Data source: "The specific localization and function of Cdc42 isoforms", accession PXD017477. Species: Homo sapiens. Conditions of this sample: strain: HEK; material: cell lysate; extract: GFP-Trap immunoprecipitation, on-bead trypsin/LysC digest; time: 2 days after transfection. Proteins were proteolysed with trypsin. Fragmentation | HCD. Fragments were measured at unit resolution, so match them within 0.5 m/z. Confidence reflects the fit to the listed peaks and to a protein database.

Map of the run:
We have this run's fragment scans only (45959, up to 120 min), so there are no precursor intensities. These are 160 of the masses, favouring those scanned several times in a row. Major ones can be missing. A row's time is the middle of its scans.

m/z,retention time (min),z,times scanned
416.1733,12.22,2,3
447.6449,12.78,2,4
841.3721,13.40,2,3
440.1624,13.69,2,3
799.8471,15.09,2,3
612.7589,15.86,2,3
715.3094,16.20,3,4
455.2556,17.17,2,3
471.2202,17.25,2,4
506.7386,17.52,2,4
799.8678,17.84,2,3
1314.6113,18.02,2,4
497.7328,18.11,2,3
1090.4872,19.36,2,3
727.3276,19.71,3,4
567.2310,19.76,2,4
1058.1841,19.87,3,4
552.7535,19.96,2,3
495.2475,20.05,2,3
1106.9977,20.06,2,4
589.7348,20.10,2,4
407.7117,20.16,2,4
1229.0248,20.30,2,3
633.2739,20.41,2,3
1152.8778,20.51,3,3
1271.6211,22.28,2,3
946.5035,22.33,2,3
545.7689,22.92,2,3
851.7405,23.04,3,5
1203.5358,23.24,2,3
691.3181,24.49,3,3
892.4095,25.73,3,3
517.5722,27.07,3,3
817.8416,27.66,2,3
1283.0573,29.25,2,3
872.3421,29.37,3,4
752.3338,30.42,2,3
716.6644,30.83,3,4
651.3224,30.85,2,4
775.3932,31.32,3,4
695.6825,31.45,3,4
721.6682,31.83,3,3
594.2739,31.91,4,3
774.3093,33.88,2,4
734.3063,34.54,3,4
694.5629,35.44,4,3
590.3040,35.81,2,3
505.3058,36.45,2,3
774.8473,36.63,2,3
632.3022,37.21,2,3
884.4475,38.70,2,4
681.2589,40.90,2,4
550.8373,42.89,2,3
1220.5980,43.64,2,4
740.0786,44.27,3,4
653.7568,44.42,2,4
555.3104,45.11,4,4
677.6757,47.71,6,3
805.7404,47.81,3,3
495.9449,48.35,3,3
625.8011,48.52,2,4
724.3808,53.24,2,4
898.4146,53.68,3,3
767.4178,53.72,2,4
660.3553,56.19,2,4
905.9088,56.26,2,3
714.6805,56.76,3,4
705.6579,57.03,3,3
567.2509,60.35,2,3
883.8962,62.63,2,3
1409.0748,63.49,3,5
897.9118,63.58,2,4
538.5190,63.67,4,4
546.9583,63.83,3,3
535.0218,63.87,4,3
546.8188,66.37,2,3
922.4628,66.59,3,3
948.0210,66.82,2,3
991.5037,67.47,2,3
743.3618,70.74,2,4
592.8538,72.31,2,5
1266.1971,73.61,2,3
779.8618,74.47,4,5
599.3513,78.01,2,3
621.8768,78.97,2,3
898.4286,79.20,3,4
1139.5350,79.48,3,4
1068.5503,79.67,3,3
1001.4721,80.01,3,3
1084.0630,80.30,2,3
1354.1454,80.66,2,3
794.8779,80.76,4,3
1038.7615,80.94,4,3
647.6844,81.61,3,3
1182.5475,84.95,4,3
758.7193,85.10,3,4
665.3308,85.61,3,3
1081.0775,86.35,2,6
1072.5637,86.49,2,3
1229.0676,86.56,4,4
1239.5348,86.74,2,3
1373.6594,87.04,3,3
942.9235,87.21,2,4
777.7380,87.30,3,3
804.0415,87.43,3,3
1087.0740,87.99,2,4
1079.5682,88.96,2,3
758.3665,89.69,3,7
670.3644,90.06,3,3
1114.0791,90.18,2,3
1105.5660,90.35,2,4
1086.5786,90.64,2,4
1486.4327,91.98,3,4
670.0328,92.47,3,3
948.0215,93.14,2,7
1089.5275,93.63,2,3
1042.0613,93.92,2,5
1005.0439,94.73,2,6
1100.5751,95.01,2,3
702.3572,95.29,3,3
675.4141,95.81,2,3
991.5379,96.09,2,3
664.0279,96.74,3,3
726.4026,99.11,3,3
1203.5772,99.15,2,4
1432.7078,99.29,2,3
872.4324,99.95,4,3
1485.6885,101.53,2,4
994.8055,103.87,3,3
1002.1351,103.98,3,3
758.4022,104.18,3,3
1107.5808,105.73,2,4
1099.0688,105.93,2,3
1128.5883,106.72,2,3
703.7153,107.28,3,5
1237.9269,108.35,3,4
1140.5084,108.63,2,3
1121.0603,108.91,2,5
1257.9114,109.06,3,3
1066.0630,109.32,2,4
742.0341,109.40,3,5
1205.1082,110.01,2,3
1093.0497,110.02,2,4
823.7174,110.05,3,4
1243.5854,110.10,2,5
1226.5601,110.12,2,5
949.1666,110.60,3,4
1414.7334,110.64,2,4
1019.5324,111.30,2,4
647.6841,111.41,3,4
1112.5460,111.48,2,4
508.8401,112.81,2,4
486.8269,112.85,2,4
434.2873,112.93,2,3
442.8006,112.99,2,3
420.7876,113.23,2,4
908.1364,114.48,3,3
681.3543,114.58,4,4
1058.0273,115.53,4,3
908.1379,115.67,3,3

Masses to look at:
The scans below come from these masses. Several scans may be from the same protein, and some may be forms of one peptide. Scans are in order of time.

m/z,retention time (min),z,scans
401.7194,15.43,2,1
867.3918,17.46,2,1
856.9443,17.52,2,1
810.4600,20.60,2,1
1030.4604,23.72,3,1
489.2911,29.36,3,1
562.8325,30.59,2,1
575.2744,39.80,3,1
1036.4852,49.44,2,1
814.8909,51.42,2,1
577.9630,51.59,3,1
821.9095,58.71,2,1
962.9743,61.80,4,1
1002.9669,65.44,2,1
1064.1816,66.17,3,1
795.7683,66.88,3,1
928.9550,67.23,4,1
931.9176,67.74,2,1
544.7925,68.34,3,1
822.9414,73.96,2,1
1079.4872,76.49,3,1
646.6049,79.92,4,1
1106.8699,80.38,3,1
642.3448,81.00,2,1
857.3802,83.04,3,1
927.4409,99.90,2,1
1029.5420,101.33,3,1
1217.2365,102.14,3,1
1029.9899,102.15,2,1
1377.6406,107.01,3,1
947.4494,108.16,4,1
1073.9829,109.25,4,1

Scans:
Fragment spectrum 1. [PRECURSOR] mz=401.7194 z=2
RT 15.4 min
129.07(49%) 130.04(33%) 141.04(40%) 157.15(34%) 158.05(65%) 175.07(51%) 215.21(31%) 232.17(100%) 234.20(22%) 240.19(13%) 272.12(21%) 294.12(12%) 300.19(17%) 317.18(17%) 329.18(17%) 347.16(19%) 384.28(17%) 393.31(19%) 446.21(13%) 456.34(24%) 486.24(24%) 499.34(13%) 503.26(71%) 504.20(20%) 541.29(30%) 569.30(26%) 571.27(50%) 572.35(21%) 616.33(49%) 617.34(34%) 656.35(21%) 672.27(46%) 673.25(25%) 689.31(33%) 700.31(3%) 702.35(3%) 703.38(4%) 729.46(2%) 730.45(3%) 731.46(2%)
Best hit: ETQPISK
Certainty: 95%
Alternative assignments: none close
From: Xaa-Pro aminopeptidase 1 (XPNPEP1, Q9NQW7)
Fragment matches: y1-H2O = 129.07; y2 = 234.20; y3-H2O = 329.18; y3 = 347.16; b4 = 456.34; b5 = 569.30; y5 = 572.35; b6 = 656.35

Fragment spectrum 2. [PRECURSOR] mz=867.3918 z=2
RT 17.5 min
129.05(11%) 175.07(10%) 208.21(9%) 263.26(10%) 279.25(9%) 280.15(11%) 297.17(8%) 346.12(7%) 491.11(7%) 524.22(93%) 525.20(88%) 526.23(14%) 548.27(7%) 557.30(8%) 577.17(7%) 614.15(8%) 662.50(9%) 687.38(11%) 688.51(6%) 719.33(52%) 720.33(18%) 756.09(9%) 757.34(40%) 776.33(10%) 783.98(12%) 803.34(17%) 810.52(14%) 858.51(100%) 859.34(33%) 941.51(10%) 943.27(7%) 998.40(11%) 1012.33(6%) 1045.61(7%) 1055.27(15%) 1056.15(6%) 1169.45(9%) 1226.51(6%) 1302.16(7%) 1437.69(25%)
Best hit: QPAPGGGGGGGPSPCGPGGGGR
Certainty: 90%
Alternative assignments: none close
From: 3'-5' RNA helicase YTHDC2 (YTHDC2, Q9H6S0)
Fragment matches: y1 = 175.07; b2-H2O = 208.21; b3-H2O = 279.25; b3-NH3 = 280.15; b3 = 297.17; y4 = 346.12; b6-NH3 = 491.11; b7-NH3 = 548.27; y7 = 557.30; y16^2 = 614.15; y19^2 or b10-NH3 = 719.33; y9 = 757.34; b11-NH3 = 776.33; y21^2 = 803.34; precursor-H2O^2 = 858.51; y11 = 941.51; y12 = 998.40; y13 = 1055.27; y13 iso1 = 1056.15; y15 = 1169.45; y16 = 1226.51; y19 = 1437.69

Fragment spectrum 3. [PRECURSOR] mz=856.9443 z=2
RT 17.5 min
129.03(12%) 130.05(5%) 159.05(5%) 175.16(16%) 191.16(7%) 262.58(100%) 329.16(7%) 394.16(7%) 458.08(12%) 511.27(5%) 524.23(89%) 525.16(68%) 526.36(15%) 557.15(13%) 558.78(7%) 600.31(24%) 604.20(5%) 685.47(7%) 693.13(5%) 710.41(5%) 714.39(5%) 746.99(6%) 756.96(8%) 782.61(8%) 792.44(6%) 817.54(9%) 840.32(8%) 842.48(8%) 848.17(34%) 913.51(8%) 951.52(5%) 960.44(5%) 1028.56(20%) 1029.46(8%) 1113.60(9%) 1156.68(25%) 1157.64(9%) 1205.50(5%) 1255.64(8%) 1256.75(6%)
Best hit: EAKEVKDAEIPEGAAR
Certainty: 99%
Alternative assignments: none close
From: Insulin receptor substrate 4 (IRS4, O14654)
Fragment matches: y1 = 175.16; b3 = 329.16; b4 = 458.08; b5 or b10^2 = 557.15; y6 = 600.31; b6 = 685.47; y13^2 = 693.13; y14^2 = 756.96; y15^2 = 792.44; y8 = 842.48; precursor-H2O^2 = 848.17; y9 = 913.51; y10 = 1028.56; y10 iso1 = 1029.46; b10 = 1113.60; y11 = 1156.68; y11 iso1 = 1157.64; y12 = 1255.64; y12 iso1 = 1256.75

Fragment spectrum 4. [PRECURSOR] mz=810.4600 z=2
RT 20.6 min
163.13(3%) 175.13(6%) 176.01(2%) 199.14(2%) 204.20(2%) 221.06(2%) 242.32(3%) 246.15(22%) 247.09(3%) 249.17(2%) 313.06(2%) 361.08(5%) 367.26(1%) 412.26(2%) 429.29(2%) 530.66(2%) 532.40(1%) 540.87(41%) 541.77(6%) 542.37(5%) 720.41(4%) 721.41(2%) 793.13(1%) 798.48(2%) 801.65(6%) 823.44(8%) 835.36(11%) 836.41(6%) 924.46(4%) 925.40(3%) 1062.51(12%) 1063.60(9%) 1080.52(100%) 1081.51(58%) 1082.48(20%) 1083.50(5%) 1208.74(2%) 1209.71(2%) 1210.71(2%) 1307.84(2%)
Best hit: QLAVAEGKPPEAPKGK
Certainty: 90%
Alternative assignments: none close
From: Methionine--tRNA ligase, cytoplasmic (MARS1, P56192)
Fragment matches: y2 = 204.20; b2 = 242.32; b3 = 313.06; y4 = 429.29; precursor-H2O^2 = 801.65; y8 = 823.44; y13 = 1307.84

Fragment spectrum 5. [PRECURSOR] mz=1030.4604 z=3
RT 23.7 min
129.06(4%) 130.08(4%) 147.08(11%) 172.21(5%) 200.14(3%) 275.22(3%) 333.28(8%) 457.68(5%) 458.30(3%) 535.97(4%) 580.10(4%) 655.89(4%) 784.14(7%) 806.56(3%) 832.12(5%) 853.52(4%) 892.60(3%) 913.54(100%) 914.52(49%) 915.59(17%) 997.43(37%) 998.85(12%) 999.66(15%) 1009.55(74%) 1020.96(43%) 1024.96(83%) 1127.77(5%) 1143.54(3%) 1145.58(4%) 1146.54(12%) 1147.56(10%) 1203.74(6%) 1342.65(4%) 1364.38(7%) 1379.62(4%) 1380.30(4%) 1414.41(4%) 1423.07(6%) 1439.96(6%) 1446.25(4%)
Best hit: none found

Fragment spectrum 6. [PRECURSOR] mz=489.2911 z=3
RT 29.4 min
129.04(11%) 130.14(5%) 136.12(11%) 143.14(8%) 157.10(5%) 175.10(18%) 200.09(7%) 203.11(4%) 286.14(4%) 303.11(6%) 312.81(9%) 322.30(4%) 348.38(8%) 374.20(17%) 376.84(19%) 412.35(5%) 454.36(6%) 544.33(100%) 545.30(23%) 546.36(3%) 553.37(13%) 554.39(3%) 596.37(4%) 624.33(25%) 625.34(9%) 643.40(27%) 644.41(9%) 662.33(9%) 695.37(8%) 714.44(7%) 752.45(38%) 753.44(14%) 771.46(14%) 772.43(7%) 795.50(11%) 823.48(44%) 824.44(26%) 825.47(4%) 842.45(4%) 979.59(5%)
Best hit: TRPVVAAGAVGLAQR
Certainty: 99%
Alternative assignments: none close
From: Medium-chain specific acyl-CoA dehydrogenase, mitochondrial (ACADM, P11310)
Fragment matches: y1-H2O = 157.10; y1 = 175.10; y2-NH3 = 286.14; y2 = 303.11; b6^2 = 312.81; y6^2 = 322.30; b7^2 = 348.38; y3 = 374.20; b8^2 = 376.84; b9^2 = 412.35; b4 = 454.36; y5 = 544.33; y5 iso1 = 545.30; b5 = 553.37; b5 iso1 = 554.39; b6 = 624.33; y6 = 643.40; y6 iso1 = 644.41; b7 = 695.37; y7 = 714.44; b8 = 752.45; b8 iso1 = 753.44; y8 = 771.46; y8 iso1 = 772.43; a9 = 795.50; b9 = 823.48; b9 iso1 = 824.44; y9 = 842.45; b11 = 979.59

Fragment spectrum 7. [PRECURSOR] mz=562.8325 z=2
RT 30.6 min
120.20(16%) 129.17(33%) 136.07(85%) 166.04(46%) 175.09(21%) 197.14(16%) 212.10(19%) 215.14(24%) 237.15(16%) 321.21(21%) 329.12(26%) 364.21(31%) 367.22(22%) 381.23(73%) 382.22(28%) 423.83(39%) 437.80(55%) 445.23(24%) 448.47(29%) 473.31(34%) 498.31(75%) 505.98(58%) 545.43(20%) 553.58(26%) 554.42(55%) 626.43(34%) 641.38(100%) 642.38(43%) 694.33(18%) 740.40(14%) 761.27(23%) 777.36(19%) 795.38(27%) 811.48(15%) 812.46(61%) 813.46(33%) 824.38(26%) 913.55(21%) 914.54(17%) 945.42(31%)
Best hit: NPTWKPLIR
Certainty: 99%
Alternative assignments: none close
From: HEAT repeat-containing protein 3 (HEATR3, Q7Z4Q2)
Fragment matches: y1 = 175.09; b2 = 212.10; y7-H2O^2 = 448.47; y4 = 498.31; y8^2 = 505.98; precursor-H2O^2 = 553.58; y5 = 626.43; y6-NH3 = 795.38; y6 = 812.46; y6 iso1 = 813.46; y7 = 913.55

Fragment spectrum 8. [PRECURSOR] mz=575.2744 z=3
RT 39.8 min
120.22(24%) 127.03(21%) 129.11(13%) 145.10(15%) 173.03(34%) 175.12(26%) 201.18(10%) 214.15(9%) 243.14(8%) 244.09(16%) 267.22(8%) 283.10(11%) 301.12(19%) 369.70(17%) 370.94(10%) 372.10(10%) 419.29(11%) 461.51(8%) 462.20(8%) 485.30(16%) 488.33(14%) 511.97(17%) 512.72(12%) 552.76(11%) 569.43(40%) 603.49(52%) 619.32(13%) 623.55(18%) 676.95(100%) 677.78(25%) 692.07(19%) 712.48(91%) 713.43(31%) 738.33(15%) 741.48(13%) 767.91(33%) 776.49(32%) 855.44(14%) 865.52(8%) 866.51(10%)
Best hit: GDQAFTEREAAEIMR
Certainty: 99%
Alternative assignments: none close
From: MAP kinase-activated protein kinase 3 (MAPKAPK3, Q16644)
Fragment matches: immonium F = 120.22; a2 = 145.10; b2 = 173.03; y1 = 175.12; b3-H2O = 283.10; b3 = 301.12; y3 = 419.29; y8^2 = 488.33; y9^2 = 552.76; precursor-H2O^3 = 569.43; y10^2 = 603.49; y5 = 619.32; y11^2 = 676.95; y12^2 = 712.48; y13^2 = 776.49

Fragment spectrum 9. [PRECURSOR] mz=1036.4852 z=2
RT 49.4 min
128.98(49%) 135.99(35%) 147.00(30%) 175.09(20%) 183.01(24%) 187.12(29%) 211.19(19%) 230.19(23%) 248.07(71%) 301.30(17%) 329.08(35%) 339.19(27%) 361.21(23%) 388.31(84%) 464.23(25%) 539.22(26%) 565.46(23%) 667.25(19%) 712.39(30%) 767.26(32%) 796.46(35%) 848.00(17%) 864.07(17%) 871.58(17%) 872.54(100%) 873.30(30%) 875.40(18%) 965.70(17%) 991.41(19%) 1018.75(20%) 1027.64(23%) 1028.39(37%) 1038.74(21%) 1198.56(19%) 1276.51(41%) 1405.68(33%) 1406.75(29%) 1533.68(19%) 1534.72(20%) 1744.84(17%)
Best hit: AAGEPIKEGDNDYFTCITK
Certainty: 90%
Alternative assignments: none close
From: DnaJ homolog subfamily C member 2 (DNAJC2, Q99543)
Fragment matches: y1-H2O = 128.98; immonium Y = 135.99; y1 = 147.00; b3-NH3 = 183.01; y2-H2O = 230.19; y2 = 248.07; a4 = 301.30; b4 = 329.08; y3 = 361.21; y4 = 464.23; b6 = 539.22; y5 = 565.46; b7 = 667.25; y6 = 712.39; y13^2 = 767.26; b8 = 796.46; y15^2 = 872.54; y7 = 875.40; y17^2 = 965.70; precursor-H2O^2 = 1027.64; precursor-NH3^2 = 1028.39; y11 = 1276.51; y12 = 1405.68; y12 iso1 = 1406.75; y13 = 1533.68; y13 iso1 = 1534.72

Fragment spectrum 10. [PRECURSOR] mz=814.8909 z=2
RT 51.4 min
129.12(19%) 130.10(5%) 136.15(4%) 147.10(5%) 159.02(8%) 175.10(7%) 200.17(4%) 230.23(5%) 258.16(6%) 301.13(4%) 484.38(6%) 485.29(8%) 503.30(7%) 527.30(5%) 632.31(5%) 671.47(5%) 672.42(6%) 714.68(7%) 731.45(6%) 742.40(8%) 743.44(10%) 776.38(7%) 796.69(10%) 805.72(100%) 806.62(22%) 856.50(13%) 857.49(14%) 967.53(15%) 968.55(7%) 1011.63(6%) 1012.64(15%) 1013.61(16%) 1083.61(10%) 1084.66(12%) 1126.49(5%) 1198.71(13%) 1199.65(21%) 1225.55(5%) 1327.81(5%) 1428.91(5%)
Best hit: GCWDSIHVVEVQEK
Certainty: 90%
Alternative assignments: none close
From: F-actin-capping protein subunit beta (CAPZB, P47756)
Fragment matches: y1-H2O = 129.12; y1 = 147.10; immonium W = 159.02; y2-H2O = 258.16; y8^2 = 484.38; y4-H2O = 485.29; y4 = 503.30; y5 = 632.31; y6 = 731.45; precursor-H2O^2 = 805.72; y8 = 967.53; y8 iso1 = 968.55; b10 = 1126.49; b11 = 1225.55

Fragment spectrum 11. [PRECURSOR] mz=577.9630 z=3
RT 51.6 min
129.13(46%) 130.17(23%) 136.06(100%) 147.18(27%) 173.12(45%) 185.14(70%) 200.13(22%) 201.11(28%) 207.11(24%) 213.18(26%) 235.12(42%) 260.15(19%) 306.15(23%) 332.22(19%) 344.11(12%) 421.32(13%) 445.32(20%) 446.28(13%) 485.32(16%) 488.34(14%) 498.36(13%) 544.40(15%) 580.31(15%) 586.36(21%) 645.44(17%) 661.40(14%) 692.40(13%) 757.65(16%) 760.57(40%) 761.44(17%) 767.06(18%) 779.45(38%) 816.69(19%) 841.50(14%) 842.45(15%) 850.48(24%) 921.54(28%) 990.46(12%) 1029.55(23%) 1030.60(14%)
Best hit: VLDDMEGNQWVLGKK
Certainty: 99%
Alternative assignments: none close
From: Serine/threonine-protein kinase VRK2 (VRK2, Q86Y07)
Fragment matches: y1-H2O = 129.13; y1 = 147.18; a2 = 185.14; b2 = 213.18; y3 = 332.22; y9^3 = 344.11; y4 = 445.32; y5 = 544.40; y10^2 = 580.31; y11^2 = 645.44; y13^2 = 760.57; y7-NH3 = 841.50; y9 = 1029.55; y9 iso1 = 1030.60

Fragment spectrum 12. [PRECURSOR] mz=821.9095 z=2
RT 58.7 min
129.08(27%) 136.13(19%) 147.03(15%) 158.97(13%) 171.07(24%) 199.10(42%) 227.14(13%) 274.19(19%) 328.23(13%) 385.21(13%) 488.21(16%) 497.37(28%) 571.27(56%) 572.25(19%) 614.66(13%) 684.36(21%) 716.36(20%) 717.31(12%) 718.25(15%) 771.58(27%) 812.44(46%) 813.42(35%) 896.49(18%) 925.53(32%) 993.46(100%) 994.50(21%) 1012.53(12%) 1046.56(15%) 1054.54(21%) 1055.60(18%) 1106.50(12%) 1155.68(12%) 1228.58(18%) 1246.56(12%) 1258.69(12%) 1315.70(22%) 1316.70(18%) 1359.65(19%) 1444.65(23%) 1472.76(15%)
Best hit: TPEGCTEIQLPAEVR
Certainty: 90%
Alternative assignments: none close
From: E3 ubiquitin-protein ligase E3D (UBE3D, Q7Z6J8)
Fragment matches: a2 = 171.07; b2 = 199.10; y2 = 274.19; b3 = 328.23; b4 or y3-H2O = 385.21; b5 = 488.21; y5 = 571.27; y5 iso1 = 572.25; y6 = 684.36; b7 = 718.25; y14^2 = 771.58; y7 = 812.44; y8 = 925.53; y9 = 1054.54; y9 iso1 = 1055.60; y10 = 1155.68; y11 = 1258.69; y12 = 1315.70; y12 iso1 = 1316.70; y13 = 1444.65

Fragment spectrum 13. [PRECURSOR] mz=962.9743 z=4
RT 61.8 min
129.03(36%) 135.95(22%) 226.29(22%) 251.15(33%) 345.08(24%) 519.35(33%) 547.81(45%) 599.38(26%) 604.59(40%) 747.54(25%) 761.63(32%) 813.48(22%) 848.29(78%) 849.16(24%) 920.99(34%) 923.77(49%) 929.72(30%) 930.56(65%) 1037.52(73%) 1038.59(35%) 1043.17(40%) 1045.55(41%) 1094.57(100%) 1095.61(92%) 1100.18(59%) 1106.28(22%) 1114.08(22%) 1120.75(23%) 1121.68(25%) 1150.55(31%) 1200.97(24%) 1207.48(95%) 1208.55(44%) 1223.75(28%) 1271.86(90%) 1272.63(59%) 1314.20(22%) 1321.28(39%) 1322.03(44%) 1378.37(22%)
Best hit: YRYQDEDTPPQEHISPQITNEVIGPELVHVSEK at M+1
Certainty: 55%
Alternative assignments: YRYQDEDTPPQEHISPQ[Deamidated]ITNEVIGPELVHVSEK (prob. 20%); something unlisted (prob. 25%)
From: Disks large homolog 1 (DLG1, Q12959), if the peptide is right
Fragment matches (best match): y1-H2O = 129.03; immonium Y = 135.95; y3-H2O = 345.08; y9^2 = 519.35; y10^2 = 547.81; y5 = 599.38; y11^2 = 604.59; y22-H2O^3 or y22-NH3^3 = 813.48; b21^3 = 848.29; b15^2 = 930.56; y9 = 1037.52; b17^2 = 1043.17; y10 = 1094.57; y11 or b20^2 = 1207.48; b21^2 = 1271.86; b22^2 = 1321.28

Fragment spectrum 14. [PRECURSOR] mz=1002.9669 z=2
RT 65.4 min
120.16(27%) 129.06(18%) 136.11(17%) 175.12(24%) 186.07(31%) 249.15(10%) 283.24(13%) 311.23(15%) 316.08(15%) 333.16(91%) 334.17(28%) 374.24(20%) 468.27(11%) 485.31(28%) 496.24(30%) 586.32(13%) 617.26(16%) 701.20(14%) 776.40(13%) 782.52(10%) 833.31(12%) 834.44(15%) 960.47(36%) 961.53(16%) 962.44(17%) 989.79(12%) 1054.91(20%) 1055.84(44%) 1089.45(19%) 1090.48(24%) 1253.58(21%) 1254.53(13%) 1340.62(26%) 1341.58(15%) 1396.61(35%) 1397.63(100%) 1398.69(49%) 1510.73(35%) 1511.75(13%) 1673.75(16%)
Best hit: NAFYIGSYQQCINEAQR
Certainty: 90%
Alternative assignments: none close
From: Coatomer subunit epsilon (COPE, O14579)
Fragment matches: immonium F = 120.16; immonium Y = 136.11; y1 = 175.12; b2 = 186.07; b3-NH3 = 316.08; b3 = 333.16; y3 = 374.24; a4 = 468.27; y4-H2O = 485.31; b4 = 496.24; y5 = 617.26; y7 = 833.31; y9 = 1089.45; y12 = 1396.61

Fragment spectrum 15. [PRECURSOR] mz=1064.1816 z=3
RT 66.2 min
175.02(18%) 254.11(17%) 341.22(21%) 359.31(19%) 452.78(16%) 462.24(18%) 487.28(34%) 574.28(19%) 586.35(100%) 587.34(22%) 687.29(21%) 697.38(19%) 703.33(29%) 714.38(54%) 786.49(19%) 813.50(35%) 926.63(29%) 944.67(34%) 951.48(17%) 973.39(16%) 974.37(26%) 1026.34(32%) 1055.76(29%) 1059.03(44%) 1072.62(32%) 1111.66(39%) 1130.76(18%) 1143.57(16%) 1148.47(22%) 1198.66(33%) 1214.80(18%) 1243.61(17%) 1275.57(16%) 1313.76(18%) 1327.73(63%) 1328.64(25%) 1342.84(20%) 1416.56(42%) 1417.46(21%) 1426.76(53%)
Best hit: KPNIINFDTSLPTSHTYLGADMEEFHGR
Certainty: 60%
Alternative assignments: something unlisted (prob. 40%)
From: Protein cereblon (CRBN, Q96SW2), if the peptide is right
Fragment matches: y1 = 175.02; y25^3 = 951.48; y17^2 = 974.37; b10 = 1130.76; b21^2 = 1143.57; y10 = 1148.47; b11 = 1243.61

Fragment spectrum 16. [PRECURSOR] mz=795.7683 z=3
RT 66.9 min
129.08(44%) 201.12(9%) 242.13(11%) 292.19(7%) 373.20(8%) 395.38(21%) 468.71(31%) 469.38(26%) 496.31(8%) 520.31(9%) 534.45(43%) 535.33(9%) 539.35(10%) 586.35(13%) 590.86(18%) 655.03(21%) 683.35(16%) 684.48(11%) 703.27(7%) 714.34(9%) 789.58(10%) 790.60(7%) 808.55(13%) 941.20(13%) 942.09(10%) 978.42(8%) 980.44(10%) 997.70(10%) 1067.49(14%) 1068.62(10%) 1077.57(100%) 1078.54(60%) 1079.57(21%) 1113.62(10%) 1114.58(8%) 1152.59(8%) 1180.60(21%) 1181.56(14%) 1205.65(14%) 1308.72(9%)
Best hit: IGRPVHEFMLKPGDLLYFPR
Certainty: 90%
Alternative assignments: none close
From: Ribosomal oxygenase 2 (RIOX2, Q8IUF8)
Fragment matches: b7^2 = 395.38; b8^2 = 468.71; b9^2 = 534.45; y9^2 = 539.35; b10^2 = 590.86; b11^2 = 655.03; b12^2 = 703.27; b14^2 = 789.58; y6 = 808.55; y8 = 980.44; b9 = 1067.49; b9 iso1 = 1068.62; y9 = 1077.57; y9 iso1 = 1078.54; a10 = 1152.59; b10 = 1180.60; b10 iso1 = 1181.56; y10 = 1205.65; b11 = 1308.72

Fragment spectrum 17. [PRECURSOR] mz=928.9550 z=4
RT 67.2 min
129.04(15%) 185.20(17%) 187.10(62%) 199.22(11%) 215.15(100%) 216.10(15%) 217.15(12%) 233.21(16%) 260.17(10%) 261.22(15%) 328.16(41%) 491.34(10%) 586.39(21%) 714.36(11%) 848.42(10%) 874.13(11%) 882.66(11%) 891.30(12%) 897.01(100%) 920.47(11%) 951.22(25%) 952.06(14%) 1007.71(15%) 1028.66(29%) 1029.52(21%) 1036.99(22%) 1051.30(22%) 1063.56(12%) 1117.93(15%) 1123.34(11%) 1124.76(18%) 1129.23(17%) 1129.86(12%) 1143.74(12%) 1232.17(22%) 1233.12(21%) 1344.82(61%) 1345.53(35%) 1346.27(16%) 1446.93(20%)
Best hit: TLIFESECTPQSQFSIHASSNVNKQEENGVFIK at M+1
Certainty: 90%
Alternative assignments: none close
From: tRNA (guanine(27)-N(2))-dimethyltransferase (TRMT1L, Q7Z2T5)
Fragment matches: y1-H2O = 129.04; a2 = 187.10; b2 = 215.15; y2 = 260.17; b3 = 328.16; b5-H2O = 586.39; y16^2 = 882.66; y24^3 = 897.01; y17^2 = 951.22; y18^2 = 1007.71; y28^3 = 1036.99; y19^2 = 1051.30; y9 = 1063.56; y20^2 = 1124.76; y30^3 = 1129.23; y22^2 = 1232.17; y24^2 = 1344.82; y26^2 = 1446.93

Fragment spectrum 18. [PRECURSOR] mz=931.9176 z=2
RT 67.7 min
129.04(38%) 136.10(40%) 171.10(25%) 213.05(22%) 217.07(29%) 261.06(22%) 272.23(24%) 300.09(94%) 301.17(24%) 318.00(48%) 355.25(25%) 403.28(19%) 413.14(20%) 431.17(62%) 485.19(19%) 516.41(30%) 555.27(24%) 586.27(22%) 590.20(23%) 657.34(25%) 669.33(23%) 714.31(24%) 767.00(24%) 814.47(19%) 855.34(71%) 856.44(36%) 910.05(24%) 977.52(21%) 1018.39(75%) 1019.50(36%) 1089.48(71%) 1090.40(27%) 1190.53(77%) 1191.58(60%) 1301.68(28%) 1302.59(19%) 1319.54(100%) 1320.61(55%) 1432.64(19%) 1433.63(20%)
Best hit: LGEMIETAYGENFACSK
Certainty: 90%
Alternative assignments: none close
From: Threonine synthase-like 1 (THNSL1, Q8IYQ7)
Fragment matches: y1-H2O = 129.04; immonium Y = 136.10; b2 = 171.10; y2-NH3 = 217.07; a3 = 272.23; b3 = 300.09; a4 = 403.28; b4-H2O = 413.14; b4 = 431.17; y5 = 555.27; y6 = 669.33; y8 = 855.34; y8 iso1 = 856.44; y9 = 1018.39; y9 iso1 = 1019.50; y10 = 1089.48; y10 iso1 = 1090.40; y11 = 1190.53; y11 iso1 = 1191.58; y12 = 1319.54; y12 iso1 = 1320.61; y13 = 1432.64; y13 iso1 = 1433.63

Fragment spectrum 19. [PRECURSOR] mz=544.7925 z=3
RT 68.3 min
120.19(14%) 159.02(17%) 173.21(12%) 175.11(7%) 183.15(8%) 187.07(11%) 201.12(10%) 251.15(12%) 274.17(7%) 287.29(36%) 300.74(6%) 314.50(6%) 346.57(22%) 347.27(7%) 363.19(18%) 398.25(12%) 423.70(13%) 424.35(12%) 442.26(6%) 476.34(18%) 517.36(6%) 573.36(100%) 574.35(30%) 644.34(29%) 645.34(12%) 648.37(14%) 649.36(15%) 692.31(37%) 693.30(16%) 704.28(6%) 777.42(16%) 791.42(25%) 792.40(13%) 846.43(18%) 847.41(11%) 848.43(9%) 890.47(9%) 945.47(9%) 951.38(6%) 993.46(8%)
Best hit: no reliable match

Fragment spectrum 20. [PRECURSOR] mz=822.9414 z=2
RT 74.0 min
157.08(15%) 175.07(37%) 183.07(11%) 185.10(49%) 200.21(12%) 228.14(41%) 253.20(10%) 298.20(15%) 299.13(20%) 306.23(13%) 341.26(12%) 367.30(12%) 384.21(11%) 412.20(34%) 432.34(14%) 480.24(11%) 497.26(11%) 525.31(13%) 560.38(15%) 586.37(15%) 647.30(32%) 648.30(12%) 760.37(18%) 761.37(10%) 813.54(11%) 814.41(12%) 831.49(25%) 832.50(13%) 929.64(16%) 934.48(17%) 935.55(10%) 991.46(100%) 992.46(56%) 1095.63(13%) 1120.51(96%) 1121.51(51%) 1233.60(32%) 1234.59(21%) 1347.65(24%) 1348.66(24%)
Best hit: IALNLEGCALSQGSLR
Certainty: 90%
Alternative assignments: none close
From: Opioid growth factor receptor (OGFR, Q9NZT2)
Fragment matches: a2 or y1-H2O = 157.08; y1 = 175.07; b2 = 185.10; b3 = 298.20; a4 = 384.21; b4 = 412.20; y4 = 432.34; a5 = 497.26; b5 = 525.31; y5 = 560.38; y6 = 647.30; y6 iso1 = 648.30; y7 = 760.37; y7 iso1 = 761.37; y8 = 831.49; y8 iso1 = 832.50; y9 = 934.48; y9 iso1 = 935.55; y10 = 991.46; y10 iso1 = 992.46; y11 = 1120.51; y11 iso1 = 1121.51; y12 = 1233.60; y12 iso1 = 1234.59; y13 = 1347.65; y13 iso1 = 1348.66

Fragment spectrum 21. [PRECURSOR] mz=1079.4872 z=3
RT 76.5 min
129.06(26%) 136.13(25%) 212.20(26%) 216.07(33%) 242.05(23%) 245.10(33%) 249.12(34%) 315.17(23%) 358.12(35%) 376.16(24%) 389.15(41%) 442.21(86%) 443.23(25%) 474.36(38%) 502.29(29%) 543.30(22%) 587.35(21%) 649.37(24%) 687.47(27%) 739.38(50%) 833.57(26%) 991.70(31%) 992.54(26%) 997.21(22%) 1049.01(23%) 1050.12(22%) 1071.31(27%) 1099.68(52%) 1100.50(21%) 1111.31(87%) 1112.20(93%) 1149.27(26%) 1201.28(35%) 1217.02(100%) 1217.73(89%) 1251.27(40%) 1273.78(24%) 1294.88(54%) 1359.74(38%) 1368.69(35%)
Best hit: GSDELFSTCVTNGPFIMSSNSASAANGNDSKK
Certainty: 90%
Alternative assignments: none close
From: Polypyrimidine tract-binding protein 1 (PTBP1, P26599)
Fragment matches: y1-H2O = 129.06; b3-H2O = 242.05; b4 = 389.15; b5 = 502.29; b6 = 649.37; y8 = 833.57; y10 = 991.70; y21^2 = 1049.01; y22^2 = 1099.68; y23^2 = 1149.27; y25^2 = 1251.27; y26^2 = 1294.88

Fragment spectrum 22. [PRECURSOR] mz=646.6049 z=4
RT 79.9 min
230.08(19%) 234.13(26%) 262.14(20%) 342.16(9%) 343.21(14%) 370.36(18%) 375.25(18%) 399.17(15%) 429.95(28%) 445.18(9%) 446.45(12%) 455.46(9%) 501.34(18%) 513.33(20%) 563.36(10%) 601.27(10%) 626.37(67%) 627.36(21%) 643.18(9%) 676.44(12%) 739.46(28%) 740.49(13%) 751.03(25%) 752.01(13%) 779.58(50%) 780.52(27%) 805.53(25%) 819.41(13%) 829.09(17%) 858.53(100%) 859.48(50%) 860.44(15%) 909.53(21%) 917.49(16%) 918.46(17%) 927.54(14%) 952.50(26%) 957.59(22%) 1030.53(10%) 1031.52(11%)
Best hit: GRAEVLISTVGPEDCVVPFLTRPK
Certainty: 90%
Alternative assignments: none close
From: Methionine--tRNA ligase, cytoplasmic (MARS1, P56192)
Fragment matches: b7^2 = 370.36; y7^2 = 429.95; y4 = 501.34; b5 = 513.33; b6 = 626.37; b6 iso1 = 627.36; b7 = 739.46; b7 iso1 = 740.49; y13^2 = 751.03; y14^2 = 779.58; y15^2 = 829.09; y7 = 858.53; y7 iso1 = 859.48; b9-H2O = 909.53; b9 = 927.54; y8 = 957.59

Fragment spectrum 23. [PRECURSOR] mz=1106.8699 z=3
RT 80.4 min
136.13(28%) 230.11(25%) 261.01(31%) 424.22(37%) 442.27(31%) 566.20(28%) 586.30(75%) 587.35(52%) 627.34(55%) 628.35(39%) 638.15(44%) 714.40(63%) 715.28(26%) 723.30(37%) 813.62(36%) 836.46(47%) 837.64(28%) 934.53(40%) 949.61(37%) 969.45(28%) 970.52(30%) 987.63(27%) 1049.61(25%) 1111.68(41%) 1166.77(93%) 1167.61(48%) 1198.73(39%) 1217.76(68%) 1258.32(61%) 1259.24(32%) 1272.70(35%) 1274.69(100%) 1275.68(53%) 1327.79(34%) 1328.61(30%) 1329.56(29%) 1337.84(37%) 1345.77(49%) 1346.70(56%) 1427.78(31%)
Best hit: ETTQNALQTPCYTPYYVAPEVLGPEKYDK
Certainty: 90%
Alternative assignments: none close
From: MAP kinase-activated protein kinase 3 (MAPKAPK3, Q16644)
Fragment matches: immonium Y = 136.13; b4-H2O = 442.27; b6-H2O = 627.34; y11^2 = 638.15; y7 = 836.46; y7 iso1 = 837.64; y16^2 = 934.53; y8 = 949.61; b9-H2O = 969.45; b17^2 or b9 = 987.63; y20^2 = 1166.77; y11 = 1274.69; y11 iso1 = 1275.68; y23^2 = 1337.84; y12 = 1345.77

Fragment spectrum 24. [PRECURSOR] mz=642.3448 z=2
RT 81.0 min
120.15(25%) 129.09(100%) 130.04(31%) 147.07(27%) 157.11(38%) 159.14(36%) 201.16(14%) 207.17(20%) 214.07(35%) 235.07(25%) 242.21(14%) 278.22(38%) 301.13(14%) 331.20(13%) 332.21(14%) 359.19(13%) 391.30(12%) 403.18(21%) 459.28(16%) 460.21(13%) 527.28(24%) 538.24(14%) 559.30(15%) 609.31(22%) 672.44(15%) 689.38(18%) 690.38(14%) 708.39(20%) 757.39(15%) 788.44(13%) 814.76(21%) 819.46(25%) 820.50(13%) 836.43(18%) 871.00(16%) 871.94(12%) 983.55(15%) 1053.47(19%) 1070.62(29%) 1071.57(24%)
Best hit: VNSFQVAFLKM
Certainty: 99%
Alternative assignments: none close
From: E3 ubiquitin-protein ligase E3D (UBE3D, Q7Z6J8)
Fragment matches: immonium F = 120.15; b2 = 214.07; y2 = 278.22; b3 = 301.13; y3 = 391.30; y4 = 538.24; y5 = 609.31; y6 = 708.39; y7-NH3 = 819.46; y7-NH3 iso1 = 820.50; y7 = 836.43; y8 = 983.55; y9 = 1070.62; y9 iso1 = 1071.57

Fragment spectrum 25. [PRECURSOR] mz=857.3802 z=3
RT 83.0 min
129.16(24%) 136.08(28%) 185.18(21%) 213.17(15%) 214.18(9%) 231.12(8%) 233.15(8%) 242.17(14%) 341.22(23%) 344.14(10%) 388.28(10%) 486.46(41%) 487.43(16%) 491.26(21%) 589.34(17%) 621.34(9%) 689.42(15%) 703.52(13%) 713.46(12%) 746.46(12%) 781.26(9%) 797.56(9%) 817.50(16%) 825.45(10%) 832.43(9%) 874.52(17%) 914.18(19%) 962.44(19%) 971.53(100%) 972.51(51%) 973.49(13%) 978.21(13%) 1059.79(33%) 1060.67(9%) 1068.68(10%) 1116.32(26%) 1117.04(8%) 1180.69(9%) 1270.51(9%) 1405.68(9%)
Best hit: MTEEPLM[+15.9949]CAYCVTE[-18.0106]PGAGSDVAGIK
Certainty: 15%
Alternative assignments: MTEEPLM[+15.9949]CAYCVT[-18.0106]EPGAGSDVAGIK (prob. 15%); something unlisted (prob. 70%)
From: Medium-chain specific acyl-CoA dehydrogenase, mitochondrial (ACADM, P11310), if the peptide is right
Fragment matches (best match): y1-H2O = 129.16; immonium Y = 136.08; b2 = 233.15; y2-H2O = 242.17; b3-H2O = 344.14; y4 = 388.28; y11^2 = 486.46; y5 = 487.43; b4 = 491.26; y7 = 689.42; y8 = 746.46; y9 = 817.50; y10 = 874.52; y11 = 971.53; y11 iso1 = 972.51; b11-H2O = 1270.51

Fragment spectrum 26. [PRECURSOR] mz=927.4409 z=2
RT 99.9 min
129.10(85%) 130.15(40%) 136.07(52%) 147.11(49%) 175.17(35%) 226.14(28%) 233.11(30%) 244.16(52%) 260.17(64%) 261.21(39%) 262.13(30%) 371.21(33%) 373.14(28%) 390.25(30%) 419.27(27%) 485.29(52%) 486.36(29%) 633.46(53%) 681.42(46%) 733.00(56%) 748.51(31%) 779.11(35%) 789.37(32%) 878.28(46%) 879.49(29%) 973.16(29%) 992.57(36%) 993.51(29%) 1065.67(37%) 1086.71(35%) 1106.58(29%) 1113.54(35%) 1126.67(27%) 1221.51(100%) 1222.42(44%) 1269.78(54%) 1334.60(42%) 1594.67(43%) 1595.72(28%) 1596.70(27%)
Best hit: [Gln->pyro-Glu]-QYDAGRDGFIDLMELK
Certainty: 99%
Alternative assignments: none close
From: EF-hand domain-containing protein D2 (EFHD2, Q96C19) (or a close relative)
Fragment matches: y1-H2O = 129.10; immonium Y = 136.07; y1 = 147.11; y2 = 260.17; y3-H2O = 371.21; b3-NH3 = 373.14; b3 = 390.25; y5 = 633.46; y13^2 = 733.00; y6 = 748.51; b7 = 789.37; y9 = 1065.67; b10 = 1106.58; b11 = 1221.51; b11 iso1 = 1222.42; b12 = 1334.60; b14 = 1594.67; b14 iso1 = 1595.72

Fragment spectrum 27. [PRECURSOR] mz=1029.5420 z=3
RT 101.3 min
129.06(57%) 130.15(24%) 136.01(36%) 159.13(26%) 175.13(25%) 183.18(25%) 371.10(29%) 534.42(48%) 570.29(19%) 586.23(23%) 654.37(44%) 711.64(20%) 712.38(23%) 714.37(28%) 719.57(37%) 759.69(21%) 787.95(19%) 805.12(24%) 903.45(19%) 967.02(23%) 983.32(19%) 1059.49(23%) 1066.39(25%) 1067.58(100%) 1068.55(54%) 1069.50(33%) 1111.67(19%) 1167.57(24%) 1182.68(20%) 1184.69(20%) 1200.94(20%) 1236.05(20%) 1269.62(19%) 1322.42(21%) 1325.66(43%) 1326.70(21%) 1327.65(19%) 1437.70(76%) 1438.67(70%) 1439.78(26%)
Best hit: RPLDVDWTLATGPLLPSADPPCSLAPAPSK at M+1
Certainty: 90%
Alternative assignments: none close
From: Uncharacterized protein C15orf39 (C15orf39, Q6ZRI6)
Fragment matches: a1 or y1-H2O = 129.06; immonium W = 159.13; y11^2 = 534.42; y6 = 570.29; y15^2 = 719.57; b8 = 983.32; y11 = 1067.58; y11 iso1 = 1068.55; b10 = 1167.57; y12 = 1182.68; b12 = 1325.66; b12 iso1 = 1326.70; y15 = 1437.70; y15 iso1 = 1438.67

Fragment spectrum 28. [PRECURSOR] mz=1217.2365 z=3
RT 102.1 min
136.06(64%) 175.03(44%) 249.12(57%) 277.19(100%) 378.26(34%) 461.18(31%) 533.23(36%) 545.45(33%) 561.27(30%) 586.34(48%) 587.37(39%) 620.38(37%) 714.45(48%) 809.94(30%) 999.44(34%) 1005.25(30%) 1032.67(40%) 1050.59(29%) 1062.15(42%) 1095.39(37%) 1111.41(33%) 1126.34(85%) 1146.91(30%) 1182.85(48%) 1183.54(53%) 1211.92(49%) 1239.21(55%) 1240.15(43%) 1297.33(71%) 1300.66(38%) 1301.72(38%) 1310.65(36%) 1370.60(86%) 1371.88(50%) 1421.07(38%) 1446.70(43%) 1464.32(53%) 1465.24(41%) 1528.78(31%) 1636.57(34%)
Best hit: LYTTDQSTFDILQ[Deamidated]DLEFSSGSPGKETNESPWR
Certainty: 60%
Alternative assignments: LYTTDQSTFDILQDLEFSSGSPGKETN[Deamidated]ESPWR (prob. 10%); LYTTDQSTFDILQDLEFSSGSPGKETNESPWR at M+1 (prob. 5%); something unlisted (prob. 25%)
From: Glucocorticoid receptor (NR3C1, P04150), if the peptide is right
Fragment matches (best match): immonium Y = 136.06; y1 = 175.03; a2 = 249.12; b2 = 277.19; b3 = 378.26; y4 = 545.45; y15^2 = 809.94; b18-H2O^2 = 1050.59; y19^2 = 1062.15; y20^2 = 1126.34; y9 = 1146.91; y21^2 = 1183.54; y23^2 = 1297.33; y11 = 1300.66; y11 iso1 = 1301.72; y24^2 = 1370.60; y25^2 = 1421.07; y27^2 = 1528.78; y29^2 or b30-H2O^2 = 1636.57

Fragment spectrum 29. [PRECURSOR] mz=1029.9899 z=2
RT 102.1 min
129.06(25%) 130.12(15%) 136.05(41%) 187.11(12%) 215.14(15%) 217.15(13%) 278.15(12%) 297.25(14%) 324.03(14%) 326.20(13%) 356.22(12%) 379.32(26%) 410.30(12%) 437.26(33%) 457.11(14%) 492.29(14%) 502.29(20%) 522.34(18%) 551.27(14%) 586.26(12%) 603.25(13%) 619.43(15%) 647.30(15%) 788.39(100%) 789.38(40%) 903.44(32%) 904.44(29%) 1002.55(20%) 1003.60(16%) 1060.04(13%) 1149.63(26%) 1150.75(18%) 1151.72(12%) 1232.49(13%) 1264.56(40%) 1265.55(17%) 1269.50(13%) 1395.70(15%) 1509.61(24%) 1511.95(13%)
Best hit: LCYGLNMDFVDPAQITMK
Certainty: 90%
Alternative assignments: none close
From: Ribonucleoside-diphosphate reductase large subunit (RRM1, P23921)
Fragment matches: y1-H2O = 129.06; immonium Y = 136.05; b2 = 217.15; y2 = 278.15; y3 = 379.32; b4 = 437.26; y4 = 492.29; a5 = 522.34; y5-NH3 = 603.25; b6-NH3 = 647.30; y7 = 788.39; y7 iso1 = 789.38; y8 = 903.44; y9 = 1002.55; y10 = 1149.63; y10 iso1 = 1150.75; y11 = 1264.56; y11 iso1 = 1265.55; y12 = 1395.70; y13 = 1509.61

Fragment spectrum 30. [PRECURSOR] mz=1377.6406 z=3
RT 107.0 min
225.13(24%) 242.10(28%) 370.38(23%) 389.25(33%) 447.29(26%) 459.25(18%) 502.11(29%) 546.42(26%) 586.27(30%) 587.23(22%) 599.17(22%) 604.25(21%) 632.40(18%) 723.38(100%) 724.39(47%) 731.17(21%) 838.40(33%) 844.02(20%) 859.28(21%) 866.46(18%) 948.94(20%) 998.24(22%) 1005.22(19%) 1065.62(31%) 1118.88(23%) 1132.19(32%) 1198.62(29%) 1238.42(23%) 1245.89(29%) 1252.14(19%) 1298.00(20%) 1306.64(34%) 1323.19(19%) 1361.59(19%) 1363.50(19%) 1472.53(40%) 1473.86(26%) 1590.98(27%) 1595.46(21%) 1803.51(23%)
Best hit: LQQDFVADWCSEGECLAAINSTYNTSGYILDPHTAVAK
Certainty: 60%
Alternative assignments: something unlisted (prob. 40%)
From: Threonine synthase-like 1 (THNSL1, Q8IYQ7), if the peptide is right
Fragment matches: b2-NH3 = 225.13; b2 = 242.10; b8^2 = 459.25; a5 = 604.25; b5 = 632.40; y7 = 723.38; y7 iso1 = 724.39; y8 = 838.40; y21^2 = 1118.88; b21-H2O^2 = 1132.19; b29^2 = 1590.98

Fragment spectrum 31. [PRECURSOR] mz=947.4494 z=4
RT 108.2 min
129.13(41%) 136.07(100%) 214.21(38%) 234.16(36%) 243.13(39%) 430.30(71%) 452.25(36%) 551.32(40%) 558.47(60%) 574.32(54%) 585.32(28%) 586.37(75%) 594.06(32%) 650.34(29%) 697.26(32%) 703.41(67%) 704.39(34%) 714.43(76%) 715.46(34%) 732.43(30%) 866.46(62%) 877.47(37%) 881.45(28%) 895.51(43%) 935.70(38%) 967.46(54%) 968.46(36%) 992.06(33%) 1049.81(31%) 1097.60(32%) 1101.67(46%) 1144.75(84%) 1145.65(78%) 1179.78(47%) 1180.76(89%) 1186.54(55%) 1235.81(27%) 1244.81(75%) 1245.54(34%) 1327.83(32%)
Best hit: QIFETIYYGALEASCDLAKEQGPYETYEGSPVSK
Certainty: 90%
Alternative assignments: none close
From: Ribonucleoside-diphosphate reductase large subunit (RRM1, P23921)
Fragment matches: y1-H2O = 129.13; immonium Y = 136.07; a2 = 214.21; y2 = 234.16; y4 = 430.30; y6 = 574.32; b11^2 = 650.34; y7 = 703.41; y7 iso1 = 704.39; b6-H2O = 714.43; b6-H2O iso1 = 715.46; b6 = 732.43; y8 = 866.46; b7-H2O = 877.47; b7 = 895.51; y17^2 = 935.70; y9 = 967.46; y9 iso1 = 968.46; y18^2 = 992.06; y19^2 = 1049.81; b9-H2O = 1097.60; y21^2 = 1144.75; b10 = 1186.54; y23-H2O^2 = 1235.81; y23^2 = 1244.81

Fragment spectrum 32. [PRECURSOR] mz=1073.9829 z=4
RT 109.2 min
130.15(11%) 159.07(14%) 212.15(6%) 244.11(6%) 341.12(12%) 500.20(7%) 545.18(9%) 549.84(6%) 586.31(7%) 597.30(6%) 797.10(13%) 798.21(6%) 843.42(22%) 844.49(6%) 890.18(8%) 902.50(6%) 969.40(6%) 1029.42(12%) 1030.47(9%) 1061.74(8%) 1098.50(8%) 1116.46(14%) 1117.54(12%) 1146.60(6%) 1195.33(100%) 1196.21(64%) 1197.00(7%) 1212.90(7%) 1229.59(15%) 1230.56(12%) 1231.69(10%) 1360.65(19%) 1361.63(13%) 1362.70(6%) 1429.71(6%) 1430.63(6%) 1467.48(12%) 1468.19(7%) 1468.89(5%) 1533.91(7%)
Best hit: RVETNQDWSLM[+15.9949]CPNE[-18.0106]CPGLDEVWGEEFEKLYASYEK
Certainty: 25%
Alternative assignments: something unlisted (prob. 75%)
From: Ribonucleoside-diphosphate reductase large subunit (RRM1, P23921), if the peptide is right
Fragment matches: y1-NH3 = 130.15; immonium W = 159.07; y5 = 597.30; y13^2 or y20^3 = 797.10; b7 = 843.42; b7 iso1 = 844.49; y14^2 = 890.18; b8 = 1029.42; b8 iso1 = 1030.47; y17^2 = 1061.74; b9-H2O = 1098.50; b9 = 1116.46; b9 iso1 = 1117.54; y19^2 = 1146.60; y20^2 = 1195.33; b10 = 1229.59; b10 iso1 = 1230.56

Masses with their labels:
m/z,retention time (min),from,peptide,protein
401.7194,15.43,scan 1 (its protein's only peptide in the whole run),ETQPISK,XPNPEP1 (rests on one peptide)
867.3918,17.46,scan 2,QPAPGGGGGGGPSPCGPGGGGR,YTHDC2
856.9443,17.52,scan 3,EAKEVKDAEIPEGAAR,IRS4
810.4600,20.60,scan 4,QLAVAEGKPPEAPKGK,MARS1
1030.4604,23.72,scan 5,unknown,-
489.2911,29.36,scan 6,TRPVVAAGAVGLAQR,ACADM
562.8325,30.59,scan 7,NPTWKPLIR,HEATR3
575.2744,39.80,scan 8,GDQAFTEREAAEIMR,MAPKAPK3
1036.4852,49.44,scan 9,AAGEPIKEGDNDYFTCITK,DNAJC2
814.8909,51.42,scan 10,GCWDSIHVVEVQEK,CAPZB
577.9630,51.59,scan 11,VLDDMEGNQWVLGKK,VRK2
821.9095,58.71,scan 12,TPEGCTEIQLPAEVR,UBE3D
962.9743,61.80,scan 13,YRYQDEDTPPQEHISPQITNEVIGPELVHVSEK at M+1 (uncertain),"DLG1, if the peptide is right"
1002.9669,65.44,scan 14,NAFYIGSYQQCINEAQR,COPE
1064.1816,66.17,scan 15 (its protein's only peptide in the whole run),KPNIINFDTSLPTSHTYLGADMEEFHGR (uncertain),"CRBN, if the peptide is right (rests on one peptide)"
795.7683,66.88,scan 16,IGRPVHEFMLKPGDLLYFPR,RIOX2
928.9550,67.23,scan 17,TLIFESECTPQSQFSIHASSNVNKQEENGVFIK at M+1,TRMT1L
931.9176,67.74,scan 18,LGEMIETAYGENFACSK,THNSL1
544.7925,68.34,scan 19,unknown,-
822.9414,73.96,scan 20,IALNLEGCALSQGSLR,OGFR
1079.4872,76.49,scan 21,GSDELFSTCVTNGPFIMSSNSASAANGNDSKK,PTBP1
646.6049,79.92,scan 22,GRAEVLISTVGPEDCVVPFLTRPK,MARS1
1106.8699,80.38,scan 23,ETTQNALQTPCYTPYYVAPEVLGPEKYDK,MAPKAPK3
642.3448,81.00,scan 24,VNSFQVAFLKM,UBE3D
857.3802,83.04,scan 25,MTEEPLM[+15.9949]CAYCVTE[-18.0106]PGAGSDVAGIK (only a guess),"ACADM, if the peptide is right"
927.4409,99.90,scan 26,[Gln->pyro-Glu]-QYDAGRDGFIDLMELK,EFHD2 (or a close relative)
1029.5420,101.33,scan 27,RPLDVDWTLATGPLLPSADPPCSLAPAPSK at M+1,C15orf39
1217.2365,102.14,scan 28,LYTTDQSTFDILQ[Deamidated]DLEFSSGSPGKETNESPWR (uncertain),"NR3C1, if the peptide is right"
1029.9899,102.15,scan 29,LCYGLNMDFVDPAQITMK,RRM1
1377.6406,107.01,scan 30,LQQDFVADWCSEGECLAAINSTYNTSGYILDPHTAVAK (uncertain),"THNSL1, if the peptide is right"
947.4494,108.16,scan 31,QIFETIYYGALEASCDLAKEQGPYETYEGSPVSK,RRM1
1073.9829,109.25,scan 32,RVETNQDWSLM[+15.9949]CPNE[-18.0106]CPGLDEVWGEEFEKLYASYEK (only a guess),"RRM1, if the peptide is right"

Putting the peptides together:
- Scans 4 and 22: 2 peptides of Methionine--tRNA ligase, cytoplasmic (MARS1, P56192). These scans cover residues 24-47 and 882-897 of its 900 residues.
- Scans 8 and 23: 2 peptides of MAP kinase-activated protein kinase 3 (MAPKAPK3, Q16644). These scans cover residues 134-148 and 193-221 of its 382 residues.
- Scans 12 and 24: 2 peptides of E3 ubiquitin-protein ligase E3D (UBE3D, Q7Z6J8). These scans cover residues 48-62 and 379-389 of its 389 residues.
- Scans 29 and 31: 2 peptides of Ribonucleoside-diphosphate reductase large subunit (RRM1, P23921). These scans cover residues 25-42 and 530-563 of its 792 residues. Scan 32 may belong here too.